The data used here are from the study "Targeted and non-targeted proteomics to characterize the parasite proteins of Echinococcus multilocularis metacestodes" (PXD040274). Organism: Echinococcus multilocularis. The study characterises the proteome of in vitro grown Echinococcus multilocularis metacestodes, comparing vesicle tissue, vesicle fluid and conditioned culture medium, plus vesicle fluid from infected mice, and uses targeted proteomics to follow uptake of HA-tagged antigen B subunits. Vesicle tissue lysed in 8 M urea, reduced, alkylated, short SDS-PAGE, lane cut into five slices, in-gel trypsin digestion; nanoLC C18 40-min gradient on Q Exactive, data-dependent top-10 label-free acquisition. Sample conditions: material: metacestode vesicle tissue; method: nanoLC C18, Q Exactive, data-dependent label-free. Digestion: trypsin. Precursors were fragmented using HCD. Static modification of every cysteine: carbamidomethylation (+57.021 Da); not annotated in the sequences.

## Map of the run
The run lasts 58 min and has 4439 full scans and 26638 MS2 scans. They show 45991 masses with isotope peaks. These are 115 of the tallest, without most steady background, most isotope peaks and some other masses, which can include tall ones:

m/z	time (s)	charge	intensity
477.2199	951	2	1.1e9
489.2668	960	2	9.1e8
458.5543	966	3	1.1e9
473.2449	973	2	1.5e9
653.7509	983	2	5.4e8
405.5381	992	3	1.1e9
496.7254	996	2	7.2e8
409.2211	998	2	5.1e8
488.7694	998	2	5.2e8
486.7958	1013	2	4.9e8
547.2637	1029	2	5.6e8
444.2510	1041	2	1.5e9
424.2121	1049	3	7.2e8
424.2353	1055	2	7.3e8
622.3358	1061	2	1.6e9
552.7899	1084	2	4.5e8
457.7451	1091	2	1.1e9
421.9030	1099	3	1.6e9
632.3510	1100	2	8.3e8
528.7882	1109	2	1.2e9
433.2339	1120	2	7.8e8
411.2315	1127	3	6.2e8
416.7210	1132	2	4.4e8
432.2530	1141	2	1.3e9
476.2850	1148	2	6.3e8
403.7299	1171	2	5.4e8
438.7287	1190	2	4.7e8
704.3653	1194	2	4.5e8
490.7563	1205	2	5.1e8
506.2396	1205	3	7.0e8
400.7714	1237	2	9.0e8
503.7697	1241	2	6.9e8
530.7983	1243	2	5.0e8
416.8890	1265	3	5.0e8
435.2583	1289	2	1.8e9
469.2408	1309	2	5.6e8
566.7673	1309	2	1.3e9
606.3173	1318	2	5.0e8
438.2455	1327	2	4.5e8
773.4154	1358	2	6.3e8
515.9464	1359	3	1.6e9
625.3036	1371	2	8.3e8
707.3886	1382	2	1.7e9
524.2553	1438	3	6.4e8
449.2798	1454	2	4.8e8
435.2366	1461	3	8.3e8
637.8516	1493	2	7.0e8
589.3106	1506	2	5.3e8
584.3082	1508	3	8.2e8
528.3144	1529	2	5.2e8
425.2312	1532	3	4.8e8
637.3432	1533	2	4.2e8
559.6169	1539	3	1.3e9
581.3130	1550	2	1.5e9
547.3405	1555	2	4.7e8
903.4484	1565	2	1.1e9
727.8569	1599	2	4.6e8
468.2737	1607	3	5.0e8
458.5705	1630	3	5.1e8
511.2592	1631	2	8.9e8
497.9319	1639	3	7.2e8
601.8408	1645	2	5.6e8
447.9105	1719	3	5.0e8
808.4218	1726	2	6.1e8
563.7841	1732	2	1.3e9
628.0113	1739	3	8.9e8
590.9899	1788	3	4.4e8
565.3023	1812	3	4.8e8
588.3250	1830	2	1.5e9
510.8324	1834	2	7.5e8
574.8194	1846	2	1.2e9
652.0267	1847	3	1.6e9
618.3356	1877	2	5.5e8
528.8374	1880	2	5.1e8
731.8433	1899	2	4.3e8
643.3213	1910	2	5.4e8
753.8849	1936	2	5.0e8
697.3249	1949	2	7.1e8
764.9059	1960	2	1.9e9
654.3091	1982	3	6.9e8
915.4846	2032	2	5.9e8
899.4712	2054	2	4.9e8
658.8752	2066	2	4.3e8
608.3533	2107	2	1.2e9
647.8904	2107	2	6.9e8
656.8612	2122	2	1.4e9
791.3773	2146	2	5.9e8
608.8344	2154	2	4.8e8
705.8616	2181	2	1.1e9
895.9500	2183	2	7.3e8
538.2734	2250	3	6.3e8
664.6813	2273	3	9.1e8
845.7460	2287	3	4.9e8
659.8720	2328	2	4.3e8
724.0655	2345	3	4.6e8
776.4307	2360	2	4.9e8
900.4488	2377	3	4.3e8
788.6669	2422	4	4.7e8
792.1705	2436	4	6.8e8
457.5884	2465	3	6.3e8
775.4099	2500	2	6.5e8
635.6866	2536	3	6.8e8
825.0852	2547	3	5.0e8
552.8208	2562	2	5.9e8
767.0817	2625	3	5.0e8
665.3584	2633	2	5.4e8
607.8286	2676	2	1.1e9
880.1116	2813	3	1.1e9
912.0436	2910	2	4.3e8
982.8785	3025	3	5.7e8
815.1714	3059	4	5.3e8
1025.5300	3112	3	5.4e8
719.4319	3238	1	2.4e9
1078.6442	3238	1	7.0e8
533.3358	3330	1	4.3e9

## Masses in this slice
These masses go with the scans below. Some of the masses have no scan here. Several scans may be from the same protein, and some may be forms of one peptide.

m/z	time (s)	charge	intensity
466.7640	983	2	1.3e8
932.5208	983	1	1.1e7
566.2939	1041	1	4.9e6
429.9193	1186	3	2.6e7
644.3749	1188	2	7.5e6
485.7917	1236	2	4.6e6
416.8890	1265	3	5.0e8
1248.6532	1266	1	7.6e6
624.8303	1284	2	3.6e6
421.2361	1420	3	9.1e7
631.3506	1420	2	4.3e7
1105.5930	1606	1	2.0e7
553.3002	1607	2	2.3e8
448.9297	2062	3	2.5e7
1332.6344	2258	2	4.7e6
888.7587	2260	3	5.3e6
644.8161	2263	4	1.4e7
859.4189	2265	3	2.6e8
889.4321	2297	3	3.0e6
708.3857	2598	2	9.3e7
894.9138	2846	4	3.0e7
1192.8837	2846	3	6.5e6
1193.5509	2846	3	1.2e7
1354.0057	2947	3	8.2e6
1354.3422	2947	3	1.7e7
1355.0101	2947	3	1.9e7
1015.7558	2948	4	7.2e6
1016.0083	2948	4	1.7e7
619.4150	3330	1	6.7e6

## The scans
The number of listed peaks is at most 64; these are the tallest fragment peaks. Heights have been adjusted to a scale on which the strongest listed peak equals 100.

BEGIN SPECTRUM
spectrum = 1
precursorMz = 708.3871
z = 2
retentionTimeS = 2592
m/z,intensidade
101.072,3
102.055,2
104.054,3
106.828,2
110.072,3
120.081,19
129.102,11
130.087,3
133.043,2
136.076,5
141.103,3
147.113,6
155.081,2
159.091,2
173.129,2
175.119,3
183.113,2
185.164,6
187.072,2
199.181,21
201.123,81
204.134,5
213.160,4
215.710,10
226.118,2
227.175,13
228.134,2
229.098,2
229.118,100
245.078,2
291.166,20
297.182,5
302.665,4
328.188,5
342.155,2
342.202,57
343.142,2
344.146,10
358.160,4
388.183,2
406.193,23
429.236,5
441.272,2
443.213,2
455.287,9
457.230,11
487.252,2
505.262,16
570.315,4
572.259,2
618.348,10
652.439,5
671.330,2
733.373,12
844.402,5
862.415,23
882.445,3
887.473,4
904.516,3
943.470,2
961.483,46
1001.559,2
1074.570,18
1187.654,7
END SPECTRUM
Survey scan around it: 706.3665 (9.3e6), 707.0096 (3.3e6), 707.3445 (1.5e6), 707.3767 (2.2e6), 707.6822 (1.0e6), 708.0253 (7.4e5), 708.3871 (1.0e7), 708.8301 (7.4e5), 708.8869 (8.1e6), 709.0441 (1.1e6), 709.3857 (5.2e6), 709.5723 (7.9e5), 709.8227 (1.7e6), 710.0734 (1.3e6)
First choice: DILIVEDIVDSGK
Confidence in the match: 0.99
Protein: Hypoxanthine phosphoribosyltransferase (EmuJ_000758800, A0A068YCV1)
Peak annotations: imm E (102.055); y_1-H2O (129.102); y_1-NH3 (130.087); y_1 (147.113); int IV-CO (185.164); int IL-CO (199.181); a_2 (201.123); y_2 (204.134); int IV (213.160); int IL (227.175); b_2 (229.118); int ED (245.078); y_3 (291.166); int DIV (328.188); b_3 (342.202); int VED (344.146); int EDI (358.160); y_4-H2O (388.183); y_4 (406.193); int DIVD (443.213); b_4 (455.287); int IVED (457.230); y_5-H2O (487.252); y_5 (505.262); y_6 (618.348); y_7 (733.373); y_8-H2O (844.402); y_8 (862.415); y_9-H2O (943.470); y_9 (961.483); y_10 (1074.570); y_11 (1187.654)

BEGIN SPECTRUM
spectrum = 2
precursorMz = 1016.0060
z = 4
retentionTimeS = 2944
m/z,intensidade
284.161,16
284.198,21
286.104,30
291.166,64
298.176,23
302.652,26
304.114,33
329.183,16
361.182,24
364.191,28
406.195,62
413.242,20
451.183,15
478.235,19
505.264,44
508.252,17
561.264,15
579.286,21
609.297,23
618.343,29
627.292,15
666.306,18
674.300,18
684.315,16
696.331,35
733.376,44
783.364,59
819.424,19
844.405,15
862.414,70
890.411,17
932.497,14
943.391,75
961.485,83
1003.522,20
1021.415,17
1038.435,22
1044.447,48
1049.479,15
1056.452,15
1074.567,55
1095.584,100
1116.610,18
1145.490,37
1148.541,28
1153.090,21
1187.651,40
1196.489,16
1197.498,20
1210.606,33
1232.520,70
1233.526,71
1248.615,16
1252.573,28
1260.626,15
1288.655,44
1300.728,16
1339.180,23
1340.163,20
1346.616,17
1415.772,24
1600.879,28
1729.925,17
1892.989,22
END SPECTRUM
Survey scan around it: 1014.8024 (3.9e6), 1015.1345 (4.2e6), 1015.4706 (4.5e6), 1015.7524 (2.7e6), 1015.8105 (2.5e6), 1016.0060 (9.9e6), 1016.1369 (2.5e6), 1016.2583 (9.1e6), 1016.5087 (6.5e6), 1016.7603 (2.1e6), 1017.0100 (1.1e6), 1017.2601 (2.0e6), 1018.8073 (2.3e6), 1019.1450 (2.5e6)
First choice: SYLNTSSTDSITLTGVDDPSIYEGKDILIVEDIVDSGK at M+1
Confidence in the match: 0.99
Protein: Hypoxanthine phosphoribosyltransferase (EmuJ_000758800, A0A068YCV1)
Peak annotations: int STD-H2O (286.104); y_3 (291.166); int PSI (298.176); int STD (304.114); int LNT (329.183); b_3 (364.191); y_4 (406.195); b_4 (478.235); y_5 (505.264); b_5-H2O (561.264); b_5 (579.286); y_6 (618.343); b_6 (666.306); y_7 (733.376); y_8-H2O (844.405); y_8 (862.414); y_9 (961.485); b_10-H2O (1038.435); b_10 (1056.452); y_10 (1074.567); y_20++ (1095.584); y_21++ (1153.090); y_11 (1187.651); y_22++ (1210.606); b_12-H2O (1252.573); y_24++ (1288.655); y_12 (1300.728); y_25++ (1339.180); y_13 (1415.772); y_15 (1600.879); y_16 (1729.925); y_17 (1892.989)

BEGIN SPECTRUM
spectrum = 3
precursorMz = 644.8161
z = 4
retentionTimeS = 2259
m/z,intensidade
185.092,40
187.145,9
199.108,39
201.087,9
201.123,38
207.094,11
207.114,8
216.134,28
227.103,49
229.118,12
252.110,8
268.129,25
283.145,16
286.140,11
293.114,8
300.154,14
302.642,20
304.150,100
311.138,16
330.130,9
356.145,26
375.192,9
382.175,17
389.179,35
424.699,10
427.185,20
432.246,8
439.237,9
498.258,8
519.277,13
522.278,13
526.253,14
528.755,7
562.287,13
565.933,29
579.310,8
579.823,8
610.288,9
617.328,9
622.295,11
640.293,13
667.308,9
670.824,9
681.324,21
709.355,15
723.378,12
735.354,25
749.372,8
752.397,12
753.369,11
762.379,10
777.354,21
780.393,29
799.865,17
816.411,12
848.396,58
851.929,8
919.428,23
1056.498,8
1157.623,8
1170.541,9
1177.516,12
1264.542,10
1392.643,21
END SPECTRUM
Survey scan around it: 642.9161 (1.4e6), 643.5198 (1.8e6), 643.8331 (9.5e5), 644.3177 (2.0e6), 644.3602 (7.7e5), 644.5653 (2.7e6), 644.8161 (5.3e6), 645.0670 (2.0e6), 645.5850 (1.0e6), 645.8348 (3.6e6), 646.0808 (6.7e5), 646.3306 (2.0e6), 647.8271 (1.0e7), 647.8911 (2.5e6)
First choice: VGLEYFAVPEEAVNHAAEESKPST at M+2
Confidence in the match: 0.99
Protein: Hypoxanthine phosphoribosyltransferase (EmuJ_000758800, A0A068YCV1)
Peak annotations: int PS (185.092); int PE-CO (199.108); int EA (201.087); y_2 (207.094); int SK (216.134); int PE (227.103); int NH (252.110); int YF-CO (283.145); y_3-H2O (286.140); int EY (293.114); int GLE (300.154); y_3 (304.150); int YF (311.138); int EEA (330.130); int PEE (356.145); int YFA (382.175); y_7++ (389.179); y_8++ (424.699); int PEEA (427.185); y_4 (432.246); y_5 (519.277); int PEEAV (526.253); y_10++ (528.755); b_5 (562.287); y_16+++ (565.933); int PEEAVN (640.293); y_13++ (670.824); b_6 (709.355); y_14++ (735.354); a_7 (752.397); b_7-H2O (762.379); y_7 (777.354); b_7 (780.393); y_15++ (799.865); y_8 (848.396); y_9 (919.428); y_10 (1056.498); y_11 (1170.541)

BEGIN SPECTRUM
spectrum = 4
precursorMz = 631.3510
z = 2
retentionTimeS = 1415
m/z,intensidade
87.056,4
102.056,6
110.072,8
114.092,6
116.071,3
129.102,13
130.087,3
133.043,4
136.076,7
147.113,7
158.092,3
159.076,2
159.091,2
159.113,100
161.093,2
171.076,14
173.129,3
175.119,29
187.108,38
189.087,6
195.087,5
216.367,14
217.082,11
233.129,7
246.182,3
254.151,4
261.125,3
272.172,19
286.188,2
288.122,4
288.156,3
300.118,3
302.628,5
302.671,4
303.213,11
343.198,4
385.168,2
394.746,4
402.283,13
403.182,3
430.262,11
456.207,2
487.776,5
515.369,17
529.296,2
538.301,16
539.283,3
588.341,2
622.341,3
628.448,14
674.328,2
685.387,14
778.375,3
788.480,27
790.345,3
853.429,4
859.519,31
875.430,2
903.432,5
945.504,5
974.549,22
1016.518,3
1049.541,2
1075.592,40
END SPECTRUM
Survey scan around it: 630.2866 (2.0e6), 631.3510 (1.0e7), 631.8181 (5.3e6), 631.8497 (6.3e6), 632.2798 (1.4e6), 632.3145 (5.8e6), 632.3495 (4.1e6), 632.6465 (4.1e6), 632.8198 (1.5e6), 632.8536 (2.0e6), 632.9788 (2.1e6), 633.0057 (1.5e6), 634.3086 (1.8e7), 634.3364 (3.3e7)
First choice: SVTDACLLVKR
Confidence in the match: 0.99
Protein: Hypoxanthine phosphoribosyltransferase (EmuJ_000758800, A0A068YCV1)
Peak annotations: imm C(cam) (133.043); y_1-NH3 (158.092); a_2 (159.113); y_1 (175.119); b_2 (187.108); int TD-CO (189.087); int TD (217.082); y_2-NH3 (286.188); b_3 (288.156); y_2 (303.213); b_4-H2O (385.168); y_6++ (394.746); y_3 (402.283); b_4 (403.182); y_7++ (430.262); b_5-H2O (456.207); y_8++ (487.776); y_4 (515.369); y_9-H2O++ (529.296); y_9++ (538.301); prec-H2O++ (622.341); y_5 (628.448); y_6 (788.480); y_7 (859.519); y_8 (974.549); y_9 (1075.592)

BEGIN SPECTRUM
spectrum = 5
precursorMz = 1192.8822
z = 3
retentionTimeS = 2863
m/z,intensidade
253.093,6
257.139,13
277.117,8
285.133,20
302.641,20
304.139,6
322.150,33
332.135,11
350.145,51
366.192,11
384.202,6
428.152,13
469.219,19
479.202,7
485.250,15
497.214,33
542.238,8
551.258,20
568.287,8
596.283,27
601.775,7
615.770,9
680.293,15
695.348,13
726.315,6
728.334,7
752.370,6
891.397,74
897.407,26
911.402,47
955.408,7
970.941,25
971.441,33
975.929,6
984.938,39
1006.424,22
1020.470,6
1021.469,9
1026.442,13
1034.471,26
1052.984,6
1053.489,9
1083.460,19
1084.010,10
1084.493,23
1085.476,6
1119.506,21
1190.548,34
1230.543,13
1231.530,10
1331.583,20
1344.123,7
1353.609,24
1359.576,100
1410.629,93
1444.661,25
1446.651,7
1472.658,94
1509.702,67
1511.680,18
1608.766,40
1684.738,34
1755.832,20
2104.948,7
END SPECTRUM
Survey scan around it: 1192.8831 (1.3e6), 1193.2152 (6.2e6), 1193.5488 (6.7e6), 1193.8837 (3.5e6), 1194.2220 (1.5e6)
First choice: SSGYRPCFAGFEIPDHFVVGYALDYNEYFR
Confidence in the match: 0.99
Protein: Hypoxanthine phosphoribosyltransferase (EmuJ_000758800, A0A068YCV1)
Peak annotations: int DH (253.093); int HF-CO (257.139); int FE (277.117); int HF (285.133); int PDH (350.145); int HFV (384.202); y_3 (485.250); int PDHF (497.214); b_10++ (542.238); b_5 (551.258); y_4-H2O (596.283); b_11++ (615.770); b_12++ (680.293); int PDHFVV (695.348); y_5 (728.334); y_6 (891.397); b_16++ (911.402); b_8 (955.408); b_17-H2O++ (975.929); b_17++ (984.938); y_7 (1006.424); b_9 (1026.442); b_18++ (1034.471); y_17++ (1052.984); y_17++ isotope (1053.489); b_10 (1083.460); b_19++ (1084.010); y_8 (1119.506); y_9 (1190.548); b_11 (1230.543); a_12 (1331.583); y_10 (1353.609); b_12 (1359.576); y_11 (1410.629); a_13 (1444.661); b_13 (1472.658); y_12 (1509.702); y_13 (1608.766); b_15 (1684.738); y_14 (1755.832)

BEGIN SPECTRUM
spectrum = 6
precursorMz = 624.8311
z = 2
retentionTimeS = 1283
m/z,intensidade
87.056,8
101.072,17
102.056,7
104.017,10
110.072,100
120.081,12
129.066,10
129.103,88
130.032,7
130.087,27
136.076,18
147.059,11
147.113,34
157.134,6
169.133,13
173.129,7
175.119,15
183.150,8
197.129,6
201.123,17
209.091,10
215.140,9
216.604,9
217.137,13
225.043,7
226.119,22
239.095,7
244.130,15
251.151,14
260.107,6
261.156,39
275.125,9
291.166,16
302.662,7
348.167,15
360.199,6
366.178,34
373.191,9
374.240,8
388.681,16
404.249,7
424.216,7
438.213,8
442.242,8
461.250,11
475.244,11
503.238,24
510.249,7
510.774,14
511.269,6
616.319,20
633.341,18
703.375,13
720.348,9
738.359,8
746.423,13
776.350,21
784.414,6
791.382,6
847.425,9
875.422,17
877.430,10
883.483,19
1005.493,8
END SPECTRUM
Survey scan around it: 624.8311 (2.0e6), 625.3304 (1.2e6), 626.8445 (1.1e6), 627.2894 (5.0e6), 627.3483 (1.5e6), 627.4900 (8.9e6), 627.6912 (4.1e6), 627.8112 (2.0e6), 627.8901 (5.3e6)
First choice: DLHHICVLNK
Confidence in the match: 0.99
Protein: Hypoxanthine phosphoribosyltransferase (EmuJ_000758800, A0A068YCV1)
Peak annotations: imm N (87.056); imm H (110.072); y_1-H2O (129.103); y_1-NH3 (130.087); y_1 (147.113); a_2 (201.123); y_2-NH3 (244.130); int LH (251.151); int CV (260.107); y_2 (261.156); int HH (275.125); b_3-H2O (348.167); b_3 (366.178); int ICV (373.191); y_3 (374.240); b_6++ (388.681); b_7++ (438.213); y_7++ (442.242); a_4 (475.244); b_4 (503.238); int HICV (510.249); y_8++ (510.774); b_5 (616.319); y_5 (633.341); y_6 (746.423); b_6 (776.350); a_7 (847.425); b_7 (875.422); y_7 (883.483)

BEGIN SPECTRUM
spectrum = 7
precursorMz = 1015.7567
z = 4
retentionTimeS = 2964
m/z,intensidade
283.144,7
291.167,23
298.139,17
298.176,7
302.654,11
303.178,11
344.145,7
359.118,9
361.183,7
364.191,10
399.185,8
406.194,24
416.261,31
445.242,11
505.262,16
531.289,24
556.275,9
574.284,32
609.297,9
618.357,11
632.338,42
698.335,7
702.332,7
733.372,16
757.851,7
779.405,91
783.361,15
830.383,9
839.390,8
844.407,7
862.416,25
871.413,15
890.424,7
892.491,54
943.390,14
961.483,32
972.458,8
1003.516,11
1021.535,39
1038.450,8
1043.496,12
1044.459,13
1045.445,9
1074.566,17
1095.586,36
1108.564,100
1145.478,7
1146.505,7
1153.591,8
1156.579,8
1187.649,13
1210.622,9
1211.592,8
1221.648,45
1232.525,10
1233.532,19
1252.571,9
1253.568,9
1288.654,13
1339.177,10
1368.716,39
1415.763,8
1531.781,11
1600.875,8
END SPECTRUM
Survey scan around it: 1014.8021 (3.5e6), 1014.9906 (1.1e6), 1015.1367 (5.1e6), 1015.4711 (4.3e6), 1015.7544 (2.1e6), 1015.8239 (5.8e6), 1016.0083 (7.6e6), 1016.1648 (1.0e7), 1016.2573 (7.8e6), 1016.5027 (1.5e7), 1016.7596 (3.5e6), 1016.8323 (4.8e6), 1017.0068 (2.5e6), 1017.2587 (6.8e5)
Compared with scan 1, the neutral mass is about 2644.24 Da heavier. The peaks in common include scan 1's y_3, y_4, y_5, y_7, y_8, y_9, y_10 and y_11.
First choice: SYLNTSSTDSITLTGVDDPSIYEGKDILIVEDIVDSGK
Confidence in the match: 0.90
Protein: Hypoxanthine phosphoribosyltransferase (EmuJ_000758800, A0A068YCV1)
Peak annotations: y_3 (291.167); int PSI (298.176); int VED (344.145); b_3 (364.191); y_4 (406.194); y_5 (505.262); y_7 (733.372); y_8-H2O (844.407); y_8 (862.416); y_9 (961.483); y_10 (1074.566); y_20++ (1095.586); y_11 (1187.649); b_12-H2O (1252.571); b_12-H2O isotope (1253.568); y_24++ (1288.654); y_25++ (1339.177); y_13 (1415.763); y_15 (1600.875)
Likely interfering peptide: GILEYTEDQVVSTDFLSTTCSSTFDAR (3+, m/z 1014.80): y_3 (361.183); y_5 (609.297); y_7 (783.361); y_8 (943.390); y_11 (1232.525)

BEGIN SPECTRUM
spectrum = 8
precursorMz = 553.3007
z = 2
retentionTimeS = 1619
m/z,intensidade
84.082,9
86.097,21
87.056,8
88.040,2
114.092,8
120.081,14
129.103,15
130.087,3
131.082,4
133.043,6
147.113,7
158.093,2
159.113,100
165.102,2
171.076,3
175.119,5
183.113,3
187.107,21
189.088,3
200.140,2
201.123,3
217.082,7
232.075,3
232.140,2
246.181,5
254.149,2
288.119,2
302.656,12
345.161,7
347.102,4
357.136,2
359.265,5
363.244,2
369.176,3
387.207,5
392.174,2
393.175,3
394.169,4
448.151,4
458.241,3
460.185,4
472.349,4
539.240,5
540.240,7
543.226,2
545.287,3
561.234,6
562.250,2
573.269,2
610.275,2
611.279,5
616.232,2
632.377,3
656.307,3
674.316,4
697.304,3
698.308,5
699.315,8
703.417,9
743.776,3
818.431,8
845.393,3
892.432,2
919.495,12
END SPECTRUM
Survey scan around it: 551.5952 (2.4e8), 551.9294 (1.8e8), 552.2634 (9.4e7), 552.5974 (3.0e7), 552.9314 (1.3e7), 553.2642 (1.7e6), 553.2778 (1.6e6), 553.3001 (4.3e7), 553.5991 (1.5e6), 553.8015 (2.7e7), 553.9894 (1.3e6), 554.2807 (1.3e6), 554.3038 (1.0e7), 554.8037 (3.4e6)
Compared with scan 4, this peptide measures about 156.10 Da lighter. Recurring here: that scan's b_2. Moved by the same mass: that scan's y_2 to 147.113 (y_1 here), y_3 to 246.181 (y_2 here), y_4 to 359.265 (y_3 here), y_5 to 472.349 (y_4 here), y_6 to 632.377 (y_5 here).
First choice: SVTDACLLVK
Confidence in the match: 0.99
Protein: Hypoxanthine phosphoribosyltransferase (EmuJ_000758800, A0A068YCV1)
Peak annotations: imm K-NH3 (84.082); imm L/I (86.097); imm D (88.040); y_1-H2O (129.103); y_1-NH3 (130.087); imm C(cam) (133.043); y_1 (147.113); a_2 (159.113); int VT-H2O (183.113); b_2 (187.107); int TD-CO (189.088); int VT (201.123); int TD (217.082); int AC (232.075); y_2 (246.181); int TDA (288.119); int ACL (345.161); int DAC (347.102); y_3 (359.265); int CLL (387.207); int TDAC (448.151); int ACLL (458.241); int DACL (460.185); y_4 (472.349); y_5 (632.377); y_6 (703.417); y_8 (919.495)

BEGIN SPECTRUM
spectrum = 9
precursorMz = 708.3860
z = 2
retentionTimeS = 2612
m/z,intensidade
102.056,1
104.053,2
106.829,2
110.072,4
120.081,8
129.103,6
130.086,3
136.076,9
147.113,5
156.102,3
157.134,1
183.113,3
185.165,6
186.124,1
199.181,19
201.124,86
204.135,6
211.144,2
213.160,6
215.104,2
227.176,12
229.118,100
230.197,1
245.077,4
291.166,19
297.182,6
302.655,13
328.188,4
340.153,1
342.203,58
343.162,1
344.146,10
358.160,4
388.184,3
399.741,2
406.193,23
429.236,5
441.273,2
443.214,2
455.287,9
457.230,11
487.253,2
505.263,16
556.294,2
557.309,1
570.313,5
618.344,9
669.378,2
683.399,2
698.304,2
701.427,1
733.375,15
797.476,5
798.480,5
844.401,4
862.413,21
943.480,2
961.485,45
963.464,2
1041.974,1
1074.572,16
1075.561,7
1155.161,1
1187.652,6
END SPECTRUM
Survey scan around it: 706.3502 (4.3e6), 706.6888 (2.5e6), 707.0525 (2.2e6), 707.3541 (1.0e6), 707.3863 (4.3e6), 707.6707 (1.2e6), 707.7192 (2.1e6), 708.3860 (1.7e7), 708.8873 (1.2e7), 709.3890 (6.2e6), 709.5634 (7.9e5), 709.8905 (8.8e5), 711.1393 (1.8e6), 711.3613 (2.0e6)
The same precursor as scan 1 and at about the same time. Recurring here: scan 1's y_4, y_5, y_6, y_7, y_8, y_9, y_10 and y_11.
First choice: DILIVEDIVDSGK
Confidence in the match: 0.99
Protein: Hypoxanthine phosphoribosyltransferase (EmuJ_000758800, A0A068YCV1)
Peak annotations: imm E (102.056); y_1-H2O (129.103); y_1-NH3 (130.086); y_1 (147.113); int IV-CO (185.165); y_2-H2O (186.124); int IL-CO (199.181); a_2 (201.124); y_2 (204.135); int IV (213.160); int VD (215.104); int IL (227.176); b_2 (229.118); int ED (245.077); y_3 (291.166); int DIV (328.188); int EDI-H2O (340.153); b_3 (342.203); int VED (344.146); int EDI (358.160); y_4-H2O (388.184); y_4 (406.193); int DIVD (443.214); b_4 (455.287); int IVED (457.230); y_5-H2O (487.253); y_5 (505.263); y_6 (618.344); b_6 (683.399); y_7 (733.375); y_8-H2O (844.401); y_8 (862.413); y_9-H2O (943.480); y_9 (961.485); y_10 (1074.572); y_11 (1187.652)

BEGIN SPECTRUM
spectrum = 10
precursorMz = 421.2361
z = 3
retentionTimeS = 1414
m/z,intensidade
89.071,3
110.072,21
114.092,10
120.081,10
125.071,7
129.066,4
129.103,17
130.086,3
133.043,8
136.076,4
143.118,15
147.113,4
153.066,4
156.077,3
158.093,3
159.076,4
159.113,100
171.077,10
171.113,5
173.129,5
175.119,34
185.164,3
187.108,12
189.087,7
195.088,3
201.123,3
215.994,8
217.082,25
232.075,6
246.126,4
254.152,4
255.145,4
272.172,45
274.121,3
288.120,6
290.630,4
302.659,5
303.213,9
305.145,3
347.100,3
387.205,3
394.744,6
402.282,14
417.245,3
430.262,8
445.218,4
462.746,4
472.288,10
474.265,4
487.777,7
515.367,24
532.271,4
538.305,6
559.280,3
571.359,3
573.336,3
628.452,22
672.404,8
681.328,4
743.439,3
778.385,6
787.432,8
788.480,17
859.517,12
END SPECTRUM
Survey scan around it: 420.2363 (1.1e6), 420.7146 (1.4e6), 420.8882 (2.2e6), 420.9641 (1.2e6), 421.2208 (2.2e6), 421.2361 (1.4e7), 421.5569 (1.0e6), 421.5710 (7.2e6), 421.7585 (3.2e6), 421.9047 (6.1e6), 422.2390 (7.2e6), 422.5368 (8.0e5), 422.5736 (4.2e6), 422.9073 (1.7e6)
Same neutral mass as scan 4, in a different charge state and at about the same time. Shared peaks include that scan's y_4, y_5, y_6, y_6++, y_7, y_7++, y_8++ and y_9++.
First choice: SVTDACLLVKR
Confidence in the match: 0.99
Protein: Hypoxanthine phosphoribosyltransferase (EmuJ_000758800, A0A068YCV1)
Peak annotations: imm C(cam) (133.043); y_1-NH3 (158.093); a_2 (159.113); int VT-CO (173.129); y_1 (175.119); b_2 (187.108); int TD-CO (189.087); int VT (201.123); int TD (217.082); int AC (232.075); int CL-CO (246.126); int CL (274.121); int TDA (288.120); y_2 (303.213); int DAC (347.100); int CLL (387.205); y_6++ (394.744); y_3 (402.282); y_7++ (430.262); y_8++ (487.777); y_4 (515.367); y_9++ (538.305); y_5 (628.452); y_6 (788.480); y_7 (859.517)

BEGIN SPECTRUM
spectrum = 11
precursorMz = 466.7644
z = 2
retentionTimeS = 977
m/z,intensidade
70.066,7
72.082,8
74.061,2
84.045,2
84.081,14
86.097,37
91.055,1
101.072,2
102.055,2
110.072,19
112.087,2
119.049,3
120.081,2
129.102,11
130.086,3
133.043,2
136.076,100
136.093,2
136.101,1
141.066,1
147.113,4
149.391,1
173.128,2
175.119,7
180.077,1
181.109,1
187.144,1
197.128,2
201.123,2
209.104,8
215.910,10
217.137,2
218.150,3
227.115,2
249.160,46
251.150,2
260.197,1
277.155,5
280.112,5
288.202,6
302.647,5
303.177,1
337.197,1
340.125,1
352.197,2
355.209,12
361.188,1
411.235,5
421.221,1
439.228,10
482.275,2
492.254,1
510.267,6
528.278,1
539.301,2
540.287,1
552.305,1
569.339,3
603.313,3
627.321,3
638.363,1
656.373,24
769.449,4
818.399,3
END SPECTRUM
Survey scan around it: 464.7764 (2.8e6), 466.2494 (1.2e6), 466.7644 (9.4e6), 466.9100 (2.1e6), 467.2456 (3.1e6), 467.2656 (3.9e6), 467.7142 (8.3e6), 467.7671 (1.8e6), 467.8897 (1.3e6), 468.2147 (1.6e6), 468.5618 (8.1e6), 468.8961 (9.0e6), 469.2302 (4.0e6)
First choice: YLSTLHAK
Confidence in the match: 0.99
Protein: Hypoxanthine phosphoribosyltransferase (EmuJ_000758800, A0A068YCV1)
Peak annotations: imm T (74.061); imm K-NH3 (84.081); imm L/I (86.097); imm H (110.072); y_1-H2O (129.102); y_1-NH3 (130.086); imm Y (136.076); y_1 (147.113); int HA-CO (181.109); y_2-NH3 (201.123); int HA (209.104); y_2 (218.150); a_2 (249.160); int LH (251.150); b_2 (277.155); y_3-H2O (337.197); int TLH (352.197); y_3 (355.209); int STLH (439.228); y_5 (569.339); y_6-H2O (638.363); y_6 (656.373); y_7 (769.449)

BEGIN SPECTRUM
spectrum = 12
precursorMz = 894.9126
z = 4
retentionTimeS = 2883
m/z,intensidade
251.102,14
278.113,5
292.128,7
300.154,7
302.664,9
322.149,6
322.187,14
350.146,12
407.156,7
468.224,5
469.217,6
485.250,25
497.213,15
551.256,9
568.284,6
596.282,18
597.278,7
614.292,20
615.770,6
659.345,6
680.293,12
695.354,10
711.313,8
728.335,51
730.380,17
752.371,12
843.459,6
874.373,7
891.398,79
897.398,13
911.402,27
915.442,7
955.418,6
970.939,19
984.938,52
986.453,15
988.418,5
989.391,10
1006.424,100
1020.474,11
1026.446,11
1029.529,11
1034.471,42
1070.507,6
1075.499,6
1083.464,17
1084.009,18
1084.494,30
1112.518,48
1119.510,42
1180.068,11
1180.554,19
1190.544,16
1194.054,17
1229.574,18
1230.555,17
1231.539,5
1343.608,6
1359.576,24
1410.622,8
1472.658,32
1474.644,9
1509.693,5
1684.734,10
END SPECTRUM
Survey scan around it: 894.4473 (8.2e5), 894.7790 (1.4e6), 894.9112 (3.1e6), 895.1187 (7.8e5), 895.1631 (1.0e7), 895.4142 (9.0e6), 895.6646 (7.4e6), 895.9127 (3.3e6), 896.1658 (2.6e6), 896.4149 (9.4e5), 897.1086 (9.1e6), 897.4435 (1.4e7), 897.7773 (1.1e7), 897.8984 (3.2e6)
Same neutral mass as scan 5, at another charge and at about the same time. Recurring here: scan 5's y_3, y_5, y_6, y_7, y_8, y_9, y_11 and y_12.
First choice: SSGYRPCFAGFEIPDHFVVGYALDYNEYFR
Confidence in the match: 0.99
Protein: Hypoxanthine phosphoribosyltransferase (EmuJ_000758800, A0A068YCV1)
Peak annotations: int YN (278.113); int GYA (292.128); int ALD (300.154); y_2 (322.187); int PDH (350.146); int YNE (407.156); y_3-NH3 (468.224); y_3 (485.250); int PDHF (497.213); b_5 (551.256); y_4-H2O (596.282); y_4 (614.292); b_11++ (615.770); b_12++ (680.293); int PDHFVV (695.354); y_5-NH3 (711.313); y_5 (728.335); y_6-NH3 (874.373); y_6 (891.398); b_16++ (911.402); b_17++ (984.938); y_7-H2O (988.418); y_7-NH3 (989.391); y_7 (1006.424); b_9 (1026.446); b_18++ (1034.471); b_19-NH3++ (1075.499); b_10 (1083.464); b_19++ (1084.009); b_20++ (1112.518); y_8 (1119.510); y_9 (1190.544); b_21++ (1194.054); b_22++ (1229.574); b_12 (1359.576); y_11 (1410.622); b_13 (1472.658); y_12 (1509.693); b_15 (1684.734)

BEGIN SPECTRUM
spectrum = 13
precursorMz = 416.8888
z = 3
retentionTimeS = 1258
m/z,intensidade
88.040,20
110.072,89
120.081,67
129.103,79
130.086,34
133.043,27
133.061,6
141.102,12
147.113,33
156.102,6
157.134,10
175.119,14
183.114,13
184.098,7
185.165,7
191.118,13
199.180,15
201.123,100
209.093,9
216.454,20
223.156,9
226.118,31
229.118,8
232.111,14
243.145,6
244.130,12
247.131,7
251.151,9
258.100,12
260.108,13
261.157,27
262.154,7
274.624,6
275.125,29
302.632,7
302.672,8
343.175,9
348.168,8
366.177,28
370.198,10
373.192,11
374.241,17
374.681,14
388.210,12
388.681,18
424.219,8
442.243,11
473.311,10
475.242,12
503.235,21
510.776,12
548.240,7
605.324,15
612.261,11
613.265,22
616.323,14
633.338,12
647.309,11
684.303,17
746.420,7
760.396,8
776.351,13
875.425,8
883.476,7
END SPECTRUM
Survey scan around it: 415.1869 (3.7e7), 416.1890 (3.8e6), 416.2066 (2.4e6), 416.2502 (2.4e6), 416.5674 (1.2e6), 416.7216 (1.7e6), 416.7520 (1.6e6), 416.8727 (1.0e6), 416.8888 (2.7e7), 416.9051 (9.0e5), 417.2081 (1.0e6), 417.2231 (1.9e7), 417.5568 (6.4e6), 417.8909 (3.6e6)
The same neutral mass as scan 6, at another charge and at about the same time. Shared peaks include that scan's y_1, y_2, y_3, y_5, y_6, y_7, y_7++ and y_8++.
First choice: DLHHICVLNK
Confidence in the match: 0.99
Protein: Hypoxanthine phosphoribosyltransferase (EmuJ_000758800, A0A068YCV1)
Peak annotations: a_1 (88.040); imm H (110.072); y_1-H2O (129.103); y_1-NH3 (130.086); imm C(cam) (133.043); y_1 (147.113); a_2 (201.123); int LH-CO (223.156); b_2 (229.118); int CV-CO (232.111); y_2-H2O (243.145); y_2-NH3 (244.130); int HH-CO (247.131); int LH (251.151); int CV (260.108); y_2 (261.157); int HH (275.125); b_3-H2O (348.168); b_3 (366.177); int ICV (373.192); y_3 (374.241); int LHH (388.210); b_6++ (388.681); y_7++ (442.243); y_4 (473.311); a_4 (475.242); b_4 (503.235); y_8++ (510.776); int HHIC (548.240); b_5 (616.323); y_5 (633.338); y_6 (746.420); b_6 (776.351); b_7 (875.425); y_7 (883.476)

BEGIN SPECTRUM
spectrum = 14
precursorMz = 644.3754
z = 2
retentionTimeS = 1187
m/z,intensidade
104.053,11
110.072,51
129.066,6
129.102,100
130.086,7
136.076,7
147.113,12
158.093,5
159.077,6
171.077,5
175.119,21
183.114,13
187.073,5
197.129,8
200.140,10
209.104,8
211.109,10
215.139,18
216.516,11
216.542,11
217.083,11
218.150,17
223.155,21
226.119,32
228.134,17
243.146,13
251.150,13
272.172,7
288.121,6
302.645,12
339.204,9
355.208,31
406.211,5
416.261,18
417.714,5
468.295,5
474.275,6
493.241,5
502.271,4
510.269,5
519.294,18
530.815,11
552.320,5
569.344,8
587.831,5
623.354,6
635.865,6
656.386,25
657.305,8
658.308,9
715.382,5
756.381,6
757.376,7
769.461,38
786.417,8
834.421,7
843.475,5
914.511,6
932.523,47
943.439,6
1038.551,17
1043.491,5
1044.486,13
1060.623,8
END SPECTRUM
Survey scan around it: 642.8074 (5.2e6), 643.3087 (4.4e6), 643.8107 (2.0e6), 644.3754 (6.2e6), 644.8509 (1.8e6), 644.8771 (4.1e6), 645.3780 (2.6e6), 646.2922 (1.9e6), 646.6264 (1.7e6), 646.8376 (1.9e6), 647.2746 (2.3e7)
Relative to scan 11, the neutral mass is about 355.22 Da heavier. Shared peaks include that scan's y_1, y_2, y_3, y_5, y_6 and y_7.
First choice: LNKYLSTLHAK
Confidence in the match: 0.99
Protein: Hypoxanthine phosphoribosyltransferase (EmuJ_000758800, A0A068YCV1)
Peak annotations: imm H (110.072); y_1-H2O (129.102); y_1-NH3 (130.086); imm Y (136.076); y_1 (147.113); int TL-H2O (197.129); a_2 (200.140); int HA (209.104); b_2-NH3 (211.109); int TL (215.139); y_2 (218.150); int LH-CO (223.155); b_2 (228.134); int NK (243.146); int LH (251.150); b_3-NH3 (339.204); y_3 (355.208); int NKY (406.211); y_4 (468.295); b_4-NH3 (502.271); b_4 (519.294); y_9++ (530.815); y_5-NH3 (552.320); y_5 (569.344); y_10++ (587.831); prec-NH3++ (635.865); y_6 (656.386); y_7 (769.461); y_8-H2O (914.511); y_8 (932.523); y_9 (1060.623)

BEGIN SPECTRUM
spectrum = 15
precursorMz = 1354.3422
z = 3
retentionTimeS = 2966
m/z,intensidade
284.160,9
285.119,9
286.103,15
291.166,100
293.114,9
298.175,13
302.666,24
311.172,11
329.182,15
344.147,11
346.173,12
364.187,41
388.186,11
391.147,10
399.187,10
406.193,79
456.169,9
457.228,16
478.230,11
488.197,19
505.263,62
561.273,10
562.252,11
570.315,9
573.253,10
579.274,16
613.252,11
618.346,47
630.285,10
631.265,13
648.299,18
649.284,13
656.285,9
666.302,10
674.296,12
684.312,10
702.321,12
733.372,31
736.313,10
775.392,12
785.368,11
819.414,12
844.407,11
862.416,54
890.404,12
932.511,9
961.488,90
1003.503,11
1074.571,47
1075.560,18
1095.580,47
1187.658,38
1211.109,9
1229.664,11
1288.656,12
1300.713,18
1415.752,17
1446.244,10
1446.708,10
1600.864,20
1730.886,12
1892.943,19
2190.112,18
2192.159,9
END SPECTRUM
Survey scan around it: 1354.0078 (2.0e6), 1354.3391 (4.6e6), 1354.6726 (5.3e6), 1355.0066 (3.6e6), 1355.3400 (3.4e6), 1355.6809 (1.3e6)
First choice: SYLNTSSTDSITLTGVDDPSIYEGKDILIVEDIVDSGK at M+1
Confidence in the match: 0.99
Protein: Hypoxanthine phosphoribosyltransferase (EmuJ_000758800, A0A068YCV1)
Peak annotations: y_3 (291.166); int YE (293.114); int PSI (298.175); int LNT-H2O (311.172); int LNT (329.182); int VED (344.147); b_3-H2O (346.173); b_3 (364.187); y_4-H2O (388.186); int SSTD (391.147); y_4 (406.193); int IVED (457.228); b_4 (478.230); y_5 (505.263); b_5-H2O (561.273); b_5-NH3 (562.252); b_5 (579.274); y_6 (618.346); b_6-H2O (648.299); b_6-NH3 (649.284); b_6 (666.302); y_7 (733.372); b_7-NH3 (736.313); y_8-H2O (844.407); y_8 (862.416); y_9 (961.488); y_10 (1074.571); y_20++ (1095.580); y_11 (1187.658); y_24++ (1288.656); y_13 (1415.752); y_27++ (1446.244); y_15 (1600.864)

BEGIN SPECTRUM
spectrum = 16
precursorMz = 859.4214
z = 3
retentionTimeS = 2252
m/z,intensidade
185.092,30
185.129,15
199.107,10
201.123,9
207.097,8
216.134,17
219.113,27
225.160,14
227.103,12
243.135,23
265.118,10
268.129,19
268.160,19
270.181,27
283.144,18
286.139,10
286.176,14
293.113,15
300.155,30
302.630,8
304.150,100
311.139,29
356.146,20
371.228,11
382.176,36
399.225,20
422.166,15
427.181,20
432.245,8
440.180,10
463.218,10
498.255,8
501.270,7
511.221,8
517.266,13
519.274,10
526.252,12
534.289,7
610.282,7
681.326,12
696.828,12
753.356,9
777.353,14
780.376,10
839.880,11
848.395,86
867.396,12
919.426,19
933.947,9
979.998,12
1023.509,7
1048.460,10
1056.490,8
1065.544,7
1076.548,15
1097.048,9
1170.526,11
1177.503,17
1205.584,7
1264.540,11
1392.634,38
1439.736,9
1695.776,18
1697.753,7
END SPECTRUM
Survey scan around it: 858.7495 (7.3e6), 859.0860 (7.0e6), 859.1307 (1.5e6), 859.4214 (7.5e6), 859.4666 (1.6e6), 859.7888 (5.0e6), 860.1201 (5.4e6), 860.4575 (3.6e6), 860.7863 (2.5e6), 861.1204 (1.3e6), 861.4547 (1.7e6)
First choice: VGLEYFAVPEEAVNHAAEESKPST at M+2
Confidence in the match: 0.99
Protein: Hypoxanthine phosphoribosyltransferase (EmuJ_000758800, A0A068YCV1)
Peak annotations: y_2 (207.097); b_3 (270.181); y_3-H2O (286.139); int GLE (300.155); y_3 (304.150); int PEE (356.146); a_4 (371.228); int YFA (382.176); b_4 (399.225); int EYF-H2O (422.166); int PEEA (427.181); y_4 (432.245); int EYF (440.180); int GLEY (463.218); y_5-H2O (501.270); y_5 (519.274); int PEEAV (526.252); y_7 (777.353); y_16-NH3++ (839.880); y_8 (848.395); y_9 (919.426); y_10 (1056.490); y_11 (1170.526); y_16 (1695.776)

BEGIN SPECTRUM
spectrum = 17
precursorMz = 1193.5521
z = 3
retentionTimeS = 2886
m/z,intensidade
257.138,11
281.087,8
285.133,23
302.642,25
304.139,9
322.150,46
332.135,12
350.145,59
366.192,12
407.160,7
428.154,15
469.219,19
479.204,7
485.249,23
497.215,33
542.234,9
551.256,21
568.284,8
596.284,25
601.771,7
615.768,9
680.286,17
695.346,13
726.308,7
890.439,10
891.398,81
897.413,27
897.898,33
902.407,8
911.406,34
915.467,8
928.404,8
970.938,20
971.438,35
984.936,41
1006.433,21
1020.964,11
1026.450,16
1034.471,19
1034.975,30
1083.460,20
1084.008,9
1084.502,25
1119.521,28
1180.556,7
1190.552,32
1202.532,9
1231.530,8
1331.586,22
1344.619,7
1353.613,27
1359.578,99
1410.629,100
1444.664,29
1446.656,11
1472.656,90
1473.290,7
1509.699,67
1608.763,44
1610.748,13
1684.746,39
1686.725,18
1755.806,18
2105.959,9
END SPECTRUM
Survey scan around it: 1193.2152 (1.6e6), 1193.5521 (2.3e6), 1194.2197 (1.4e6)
First choice: SSGYRPCFAGFEIPDHFVVGYALDYNEYFR at M+2
Confidence in the match: 0.99
Protein: Hypoxanthine phosphoribosyltransferase (EmuJ_000758800, A0A068YCV1)
Peak annotations: int HF-CO (257.138); int HF (285.133); int PDH (350.145); y_3 (485.249); int PDHF (497.215); b_10++ (542.234); b_5 (551.256); y_4-H2O (596.284); b_11++ (615.768); b_12++ (680.286); int PDHFVV (695.346); y_6 (891.398); b_16-H2O++ (902.407); b_16++ (911.406); b_17++ (984.936); y_7 (1006.433); b_9 (1026.450); b_18++ (1034.471); b_18++ isotope (1034.975); b_10 (1083.460); b_19++ (1084.008); b_19++ isotope (1084.502); y_8 (1119.521); y_9 (1190.552); a_12 (1331.586); y_10 (1353.613); b_12 (1359.578); y_11 (1410.629); a_13 (1444.664); b_13 (1472.656); y_12 (1509.699); y_13 (1608.763); b_15 (1684.746); y_14 (1755.806)

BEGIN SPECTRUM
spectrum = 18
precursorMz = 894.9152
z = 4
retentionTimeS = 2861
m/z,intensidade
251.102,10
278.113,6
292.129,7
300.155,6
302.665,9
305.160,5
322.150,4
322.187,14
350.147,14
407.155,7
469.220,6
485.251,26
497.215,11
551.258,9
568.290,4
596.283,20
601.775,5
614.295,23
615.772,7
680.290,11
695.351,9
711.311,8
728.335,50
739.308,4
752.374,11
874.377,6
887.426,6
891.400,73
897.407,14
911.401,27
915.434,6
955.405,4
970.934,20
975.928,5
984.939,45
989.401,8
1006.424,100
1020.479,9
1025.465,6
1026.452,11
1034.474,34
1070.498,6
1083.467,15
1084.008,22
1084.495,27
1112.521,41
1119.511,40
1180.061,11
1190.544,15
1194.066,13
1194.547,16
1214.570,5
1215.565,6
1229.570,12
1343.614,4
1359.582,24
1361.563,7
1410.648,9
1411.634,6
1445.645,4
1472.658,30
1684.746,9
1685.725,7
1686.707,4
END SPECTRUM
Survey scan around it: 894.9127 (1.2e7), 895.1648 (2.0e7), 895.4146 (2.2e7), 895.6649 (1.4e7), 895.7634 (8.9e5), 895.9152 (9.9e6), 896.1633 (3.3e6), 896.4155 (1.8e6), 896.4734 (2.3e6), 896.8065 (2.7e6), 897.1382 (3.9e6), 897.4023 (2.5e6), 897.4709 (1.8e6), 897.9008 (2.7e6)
Same neutral mass as scan 5, in a different charge state and at about the same time. Shared peaks include scan 5's b_19++, y_3, y_5, y_6, y_7, y_8, y_9 and y_11.
First choice: SSGYRPCFAGFEIPDHFVVGYALDYNEYFR
Confidence in the match: 0.99
Protein: Hypoxanthine phosphoribosyltransferase (EmuJ_000758800, A0A068YCV1)
Peak annotations: int YN (278.113); int GYA (292.129); int ALD (300.155); y_2-NH3 (305.160); y_2 (322.187); int PDH (350.147); int YNE (407.155); y_3 (485.251); int PDHF (497.215); b_5 (551.258); y_4-H2O (596.283); y_4 (614.295); b_11++ (615.772); b_12++ (680.290); int PDHFVV (695.351); y_5-NH3 (711.311); y_5 (728.335); y_6-NH3 (874.377); y_6 (891.400); b_16++ (911.401); b_8 (955.405); b_17-H2O++ (975.928); b_17++ (984.939); y_7-NH3 (989.401); y_7 (1006.424); b_18-H2O++ (1025.465); b_9 (1026.452); b_18++ (1034.474); b_10 (1083.467); b_19++ (1084.008); b_20++ (1112.521); y_8 (1119.511); y_9 (1190.544); b_21++ (1194.066); b_22++ (1229.570); b_24++ (1343.614); b_12 (1359.582); y_11 (1410.648); b_13 (1472.658); b_15 (1684.746)

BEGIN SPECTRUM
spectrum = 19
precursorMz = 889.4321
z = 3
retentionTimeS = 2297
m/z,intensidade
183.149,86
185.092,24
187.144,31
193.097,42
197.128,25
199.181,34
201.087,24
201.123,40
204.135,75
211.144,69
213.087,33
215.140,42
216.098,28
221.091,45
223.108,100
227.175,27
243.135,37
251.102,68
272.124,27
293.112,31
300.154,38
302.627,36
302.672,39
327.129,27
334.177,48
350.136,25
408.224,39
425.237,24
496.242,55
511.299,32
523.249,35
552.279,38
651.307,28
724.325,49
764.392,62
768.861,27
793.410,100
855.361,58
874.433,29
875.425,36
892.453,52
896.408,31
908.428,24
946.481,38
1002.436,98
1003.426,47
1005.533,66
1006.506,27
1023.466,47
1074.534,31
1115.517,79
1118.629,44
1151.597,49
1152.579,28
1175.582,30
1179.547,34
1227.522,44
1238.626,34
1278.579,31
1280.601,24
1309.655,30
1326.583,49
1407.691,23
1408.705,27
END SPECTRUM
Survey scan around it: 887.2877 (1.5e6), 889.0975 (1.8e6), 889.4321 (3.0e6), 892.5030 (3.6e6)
First choice: SYLNTSSTDSITLTGVDDPSIYEGK at M+3
Confidence in the match: 0.85
Not ruled out: anything else, probability 0.15
Protein: Hypoxanthine phosphoribosyltransferase (EmuJ_000758800, A0A068YCV1)
Peak annotations: y_2 (204.135); a_2 (223.108); b_2 (251.102); y_4 (496.242); y_7 (793.410); y_8 (908.428); y_9 (1023.466); y_11 (1179.547); y_12 (1280.601)

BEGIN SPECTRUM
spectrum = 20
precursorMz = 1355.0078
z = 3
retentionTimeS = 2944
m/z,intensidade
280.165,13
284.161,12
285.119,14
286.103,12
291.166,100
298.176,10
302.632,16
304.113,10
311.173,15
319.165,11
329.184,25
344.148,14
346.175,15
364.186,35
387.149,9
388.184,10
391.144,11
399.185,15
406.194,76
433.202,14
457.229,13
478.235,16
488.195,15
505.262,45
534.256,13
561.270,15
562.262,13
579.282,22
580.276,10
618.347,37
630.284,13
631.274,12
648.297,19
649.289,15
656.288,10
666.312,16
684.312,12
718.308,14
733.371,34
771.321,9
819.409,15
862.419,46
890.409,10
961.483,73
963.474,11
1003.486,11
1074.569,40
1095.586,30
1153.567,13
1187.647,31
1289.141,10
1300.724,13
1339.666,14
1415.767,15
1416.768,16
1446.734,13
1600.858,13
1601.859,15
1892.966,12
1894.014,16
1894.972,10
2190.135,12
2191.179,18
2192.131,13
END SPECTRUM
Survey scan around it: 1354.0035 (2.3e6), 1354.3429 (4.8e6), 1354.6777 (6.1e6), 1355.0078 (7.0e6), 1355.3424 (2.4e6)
First choice: SYLNTSSTDSITLTGVDDPSIYEGKDILIVEDIVDSGK at M+3
Confidence in the match: 0.90
Protein: Hypoxanthine phosphoribosyltransferase (EmuJ_000758800, A0A068YCV1)
Peak annotations: int PSI-H2O (280.165); int STD-H2O (286.103); y_3 (291.166); int PSI (298.176); int STD (304.113); int LNT-H2O (311.173); int LNT (329.184); int VED (344.148); b_3-H2O (346.175); b_3 (364.186); int GVDD (387.149); y_4-H2O (388.184); int SSTD (391.144); y_4 (406.194); int IVED (457.229); b_4 (478.235); y_5 (505.262); b_5-H2O (561.270); b_5 (579.282); y_6 (618.347); b_6-H2O (648.297); b_6-NH3 (649.289); b_6 (666.312); y_7 (733.371); y_8 (862.419); y_9 (961.483); y_10 (1074.569); y_20++ (1095.586); y_11 (1187.647); y_12 (1300.724); y_13 (1415.767); y_13 isotope (1416.768); y_15 (1600.858); y_15 isotope (1601.859); y_17 (1892.966); y_20 (2190.135)

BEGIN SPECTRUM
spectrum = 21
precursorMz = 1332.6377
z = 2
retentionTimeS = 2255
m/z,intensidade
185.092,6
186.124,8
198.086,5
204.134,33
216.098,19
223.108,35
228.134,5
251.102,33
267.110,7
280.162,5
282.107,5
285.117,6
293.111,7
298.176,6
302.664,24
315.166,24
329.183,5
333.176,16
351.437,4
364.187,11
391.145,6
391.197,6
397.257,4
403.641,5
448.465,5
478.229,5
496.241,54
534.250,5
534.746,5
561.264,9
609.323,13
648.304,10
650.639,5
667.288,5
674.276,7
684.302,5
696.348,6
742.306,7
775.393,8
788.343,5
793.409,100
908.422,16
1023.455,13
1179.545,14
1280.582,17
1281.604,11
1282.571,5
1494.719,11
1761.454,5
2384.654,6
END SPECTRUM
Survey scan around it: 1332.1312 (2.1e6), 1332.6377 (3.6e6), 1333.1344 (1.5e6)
First choice: SYLNTSSTDSITLTGVDDPSIYEGK at M+1
Confidence in the match: 0.99
Protein: Hypoxanthine phosphoribosyltransferase (EmuJ_000758800, A0A068YCV1)
Peak annotations: int PS (185.092); y_2-H2O (186.124); int NT-H2O (198.086); y_2 (204.134); int NT (216.098); a_2 (223.108); int LN (228.134); b_2 (251.102); int YE (293.111); int PSI (298.176); y_3-H2O (315.166); int LNT (329.183); y_3 (333.176); b_3 (364.187); int SSTD (391.145); int YLN (391.197); b_4 (478.229); y_4 (496.241); b_5-H2O (561.264); y_5 (609.323); b_6-H2O (648.304); y_6 (696.348); y_7-H2O (775.393); y_7 (793.409); y_8 (908.422); y_9 (1023.455); y_11 (1179.545); y_12 (1280.582); y_14 (1494.719)

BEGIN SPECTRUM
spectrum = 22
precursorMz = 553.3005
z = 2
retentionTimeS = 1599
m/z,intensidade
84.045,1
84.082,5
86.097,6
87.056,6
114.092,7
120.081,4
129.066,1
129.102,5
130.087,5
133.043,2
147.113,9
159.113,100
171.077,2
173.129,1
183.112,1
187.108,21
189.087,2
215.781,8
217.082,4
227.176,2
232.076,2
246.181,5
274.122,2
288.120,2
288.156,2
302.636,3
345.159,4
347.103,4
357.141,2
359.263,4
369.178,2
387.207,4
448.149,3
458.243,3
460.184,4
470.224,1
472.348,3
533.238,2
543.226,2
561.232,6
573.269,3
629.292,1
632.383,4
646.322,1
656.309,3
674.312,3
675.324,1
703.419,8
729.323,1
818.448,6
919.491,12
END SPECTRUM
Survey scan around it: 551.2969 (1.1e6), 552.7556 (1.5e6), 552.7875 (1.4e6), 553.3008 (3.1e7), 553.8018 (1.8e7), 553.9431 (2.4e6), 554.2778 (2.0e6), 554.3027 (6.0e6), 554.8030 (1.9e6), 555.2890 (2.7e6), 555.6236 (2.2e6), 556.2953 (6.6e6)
Same precursor as scan 8 and at about the same time. Shared peaks include scan 8's b_2, y_1, y_2, y_3, y_4, y_5, y_6 and y_8.
First choice: SVTDACLLVK
Confidence in the match: 0.99
Protein: Hypoxanthine phosphoribosyltransferase (EmuJ_000758800, A0A068YCV1)
Peak annotations: imm K-NH3 (84.082); imm L/I (86.097); y_1-H2O (129.102); y_1-NH3 (130.087); imm C(cam) (133.043); y_1 (147.113); a_2 (159.113); b_2 (187.108); int TD-CO (189.087); int TD (217.082); int LL (227.176); int AC (232.076); y_2 (246.181); int CL (274.122); int TDA (288.120); b_3 (288.156); int ACL (345.159); int DAC (347.103); y_3 (359.263); int CLL (387.207); int TDAC (448.149); int ACLL (458.243); int DACL (460.184); y_4 (472.348); y_5 (632.383); y_6 (703.419); b_7-H2O (729.323); y_7 (818.448); y_8 (919.491)

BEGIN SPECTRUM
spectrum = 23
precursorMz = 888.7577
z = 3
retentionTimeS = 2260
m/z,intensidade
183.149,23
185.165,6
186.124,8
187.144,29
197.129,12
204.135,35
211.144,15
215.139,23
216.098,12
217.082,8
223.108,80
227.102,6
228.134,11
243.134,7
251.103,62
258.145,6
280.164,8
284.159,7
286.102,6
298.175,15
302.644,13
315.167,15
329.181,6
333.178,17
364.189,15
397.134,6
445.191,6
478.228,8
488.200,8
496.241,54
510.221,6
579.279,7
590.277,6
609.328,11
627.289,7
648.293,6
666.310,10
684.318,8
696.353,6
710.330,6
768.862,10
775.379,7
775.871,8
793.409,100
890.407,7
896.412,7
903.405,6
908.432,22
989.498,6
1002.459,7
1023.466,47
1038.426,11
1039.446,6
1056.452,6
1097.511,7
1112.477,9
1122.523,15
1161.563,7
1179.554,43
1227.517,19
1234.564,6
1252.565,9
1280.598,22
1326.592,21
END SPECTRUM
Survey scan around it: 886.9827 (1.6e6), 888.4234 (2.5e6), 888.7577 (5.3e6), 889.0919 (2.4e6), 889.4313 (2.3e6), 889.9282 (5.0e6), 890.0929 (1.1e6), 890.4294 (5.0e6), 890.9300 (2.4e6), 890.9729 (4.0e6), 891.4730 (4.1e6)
First choice: SYLNTSSTDSITLTGVDDPSIYEGK at M+1
Confidence in the match: 0.99
Protein: Hypoxanthine phosphoribosyltransferase (EmuJ_000758800, A0A068YCV1)
Peak annotations: y_2-H2O (186.124); int IT-CO (187.144); int IT-H2O (197.129); y_2 (204.135); int IT (215.139); int NT (216.098); int TD (217.082); a_2 (223.108); int LN (228.134); b_2 (251.103); int TGV (258.145); int PSI-H2O (280.164); int PSI (298.175); y_3-H2O (315.167); int LNT (329.181); y_3 (333.178); b_3 (364.189); b_4 (478.228); y_4 (496.241); b_5 (579.279); y_11++ (590.277); y_5 (609.328); b_6-H2O (648.293); b_6 (666.310); y_6 (696.353); y_7 (793.409); y_8 (908.432); y_9 (1023.466); b_10-H2O (1038.426); b_10 (1056.452); y_10 (1122.523); y_11 (1179.554); b_12-H2O (1252.565); y_12 (1280.598)

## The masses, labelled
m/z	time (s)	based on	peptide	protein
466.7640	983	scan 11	YLSTLHAK	Hypoxanthine phosphoribosyltransferase (A0A068YCV1)
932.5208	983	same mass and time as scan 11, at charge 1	YLSTLHAK	Hypoxanthine phosphoribosyltransferase (A0A068YCV1)
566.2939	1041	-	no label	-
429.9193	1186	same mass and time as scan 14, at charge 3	LNKYLSTLHAK	Hypoxanthine phosphoribosyltransferase (A0A068YCV1)
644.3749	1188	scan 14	LNKYLSTLHAK	Hypoxanthine phosphoribosyltransferase (A0A068YCV1)
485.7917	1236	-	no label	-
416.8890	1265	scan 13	DLHHICVLNK	Hypoxanthine phosphoribosyltransferase (A0A068YCV1)
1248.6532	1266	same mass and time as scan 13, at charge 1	DLHHICVLNK	Hypoxanthine phosphoribosyltransferase (A0A068YCV1)
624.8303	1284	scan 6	DLHHICVLNK	Hypoxanthine phosphoribosyltransferase (A0A068YCV1)
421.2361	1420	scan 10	SVTDACLLVKR	Hypoxanthine phosphoribosyltransferase (A0A068YCV1)
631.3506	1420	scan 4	SVTDACLLVKR	Hypoxanthine phosphoribosyltransferase (A0A068YCV1)
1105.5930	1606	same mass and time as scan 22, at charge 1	SVTDACLLVK	Hypoxanthine phosphoribosyltransferase (A0A068YCV1)
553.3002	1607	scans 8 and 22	SVTDACLLVK	Hypoxanthine phosphoribosyltransferase (A0A068YCV1)
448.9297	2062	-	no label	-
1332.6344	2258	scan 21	SYLNTSSTDSITLTGVDDPSIYEGK at M+1	Hypoxanthine phosphoribosyltransferase (A0A068YCV1)
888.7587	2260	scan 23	SYLNTSSTDSITLTGVDDPSIYEGK at M+1	Hypoxanthine phosphoribosyltransferase (A0A068YCV1)
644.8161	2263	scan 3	VGLEYFAVPEEAVNHAAEESKPST at M+2	Hypoxanthine phosphoribosyltransferase (A0A068YCV1)
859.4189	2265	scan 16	VGLEYFAVPEEAVNHAAEESKPST at M+2	Hypoxanthine phosphoribosyltransferase (A0A068YCV1)
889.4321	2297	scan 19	SYLNTSSTDSITLTGVDDPSIYEGK at M+3	Hypoxanthine phosphoribosyltransferase (A0A068YCV1)
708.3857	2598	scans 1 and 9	DILIVEDIVDSGK	Hypoxanthine phosphoribosyltransferase (A0A068YCV1)
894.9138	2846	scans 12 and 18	SSGYRPCFAGFEIPDHFVVGYALDYNEYFR	Hypoxanthine phosphoribosyltransferase (A0A068YCV1)
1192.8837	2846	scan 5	SSGYRPCFAGFEIPDHFVVGYALDYNEYFR	Hypoxanthine phosphoribosyltransferase (A0A068YCV1)
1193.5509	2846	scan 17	SSGYRPCFAGFEIPDHFVVGYALDYNEYFR at M+2	Hypoxanthine phosphoribosyltransferase (A0A068YCV1)
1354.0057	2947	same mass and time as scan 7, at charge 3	SYLNTSSTDSITLTGVDDPSIYEGKDILIVEDIVDSGK	Hypoxanthine phosphoribosyltransferase (A0A068YCV1)
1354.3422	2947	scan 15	SYLNTSSTDSITLTGVDDPSIYEGKDILIVEDIVDSGK at M+1	Hypoxanthine phosphoribosyltransferase (A0A068YCV1)
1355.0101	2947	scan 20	SYLNTSSTDSITLTGVDDPSIYEGKDILIVEDIVDSGK at M+3	Hypoxanthine phosphoribosyltransferase (A0A068YCV1)
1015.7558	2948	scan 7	SYLNTSSTDSITLTGVDDPSIYEGKDILIVEDIVDSGK	Hypoxanthine phosphoribosyltransferase (A0A068YCV1)
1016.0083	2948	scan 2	SYLNTSSTDSITLTGVDDPSIYEGKDILIVEDIVDSGK at M+1	Hypoxanthine phosphoribosyltransferase (A0A068YCV1)
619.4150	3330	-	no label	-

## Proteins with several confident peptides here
- Scans 1, 2, 3, 4, 5, 6, 7, 8, 9, 10, 11, 12, 13, 14, 15, 16, 17, 18, 19, 20, 21, 22 and 23: 10 peptides of Hypoxanthine phosphoribosyltransferase (EmuJ_000758800, A0A068YCV1). These scans cover residues 153-190, 195-216 and 220-283 of its 283 residues.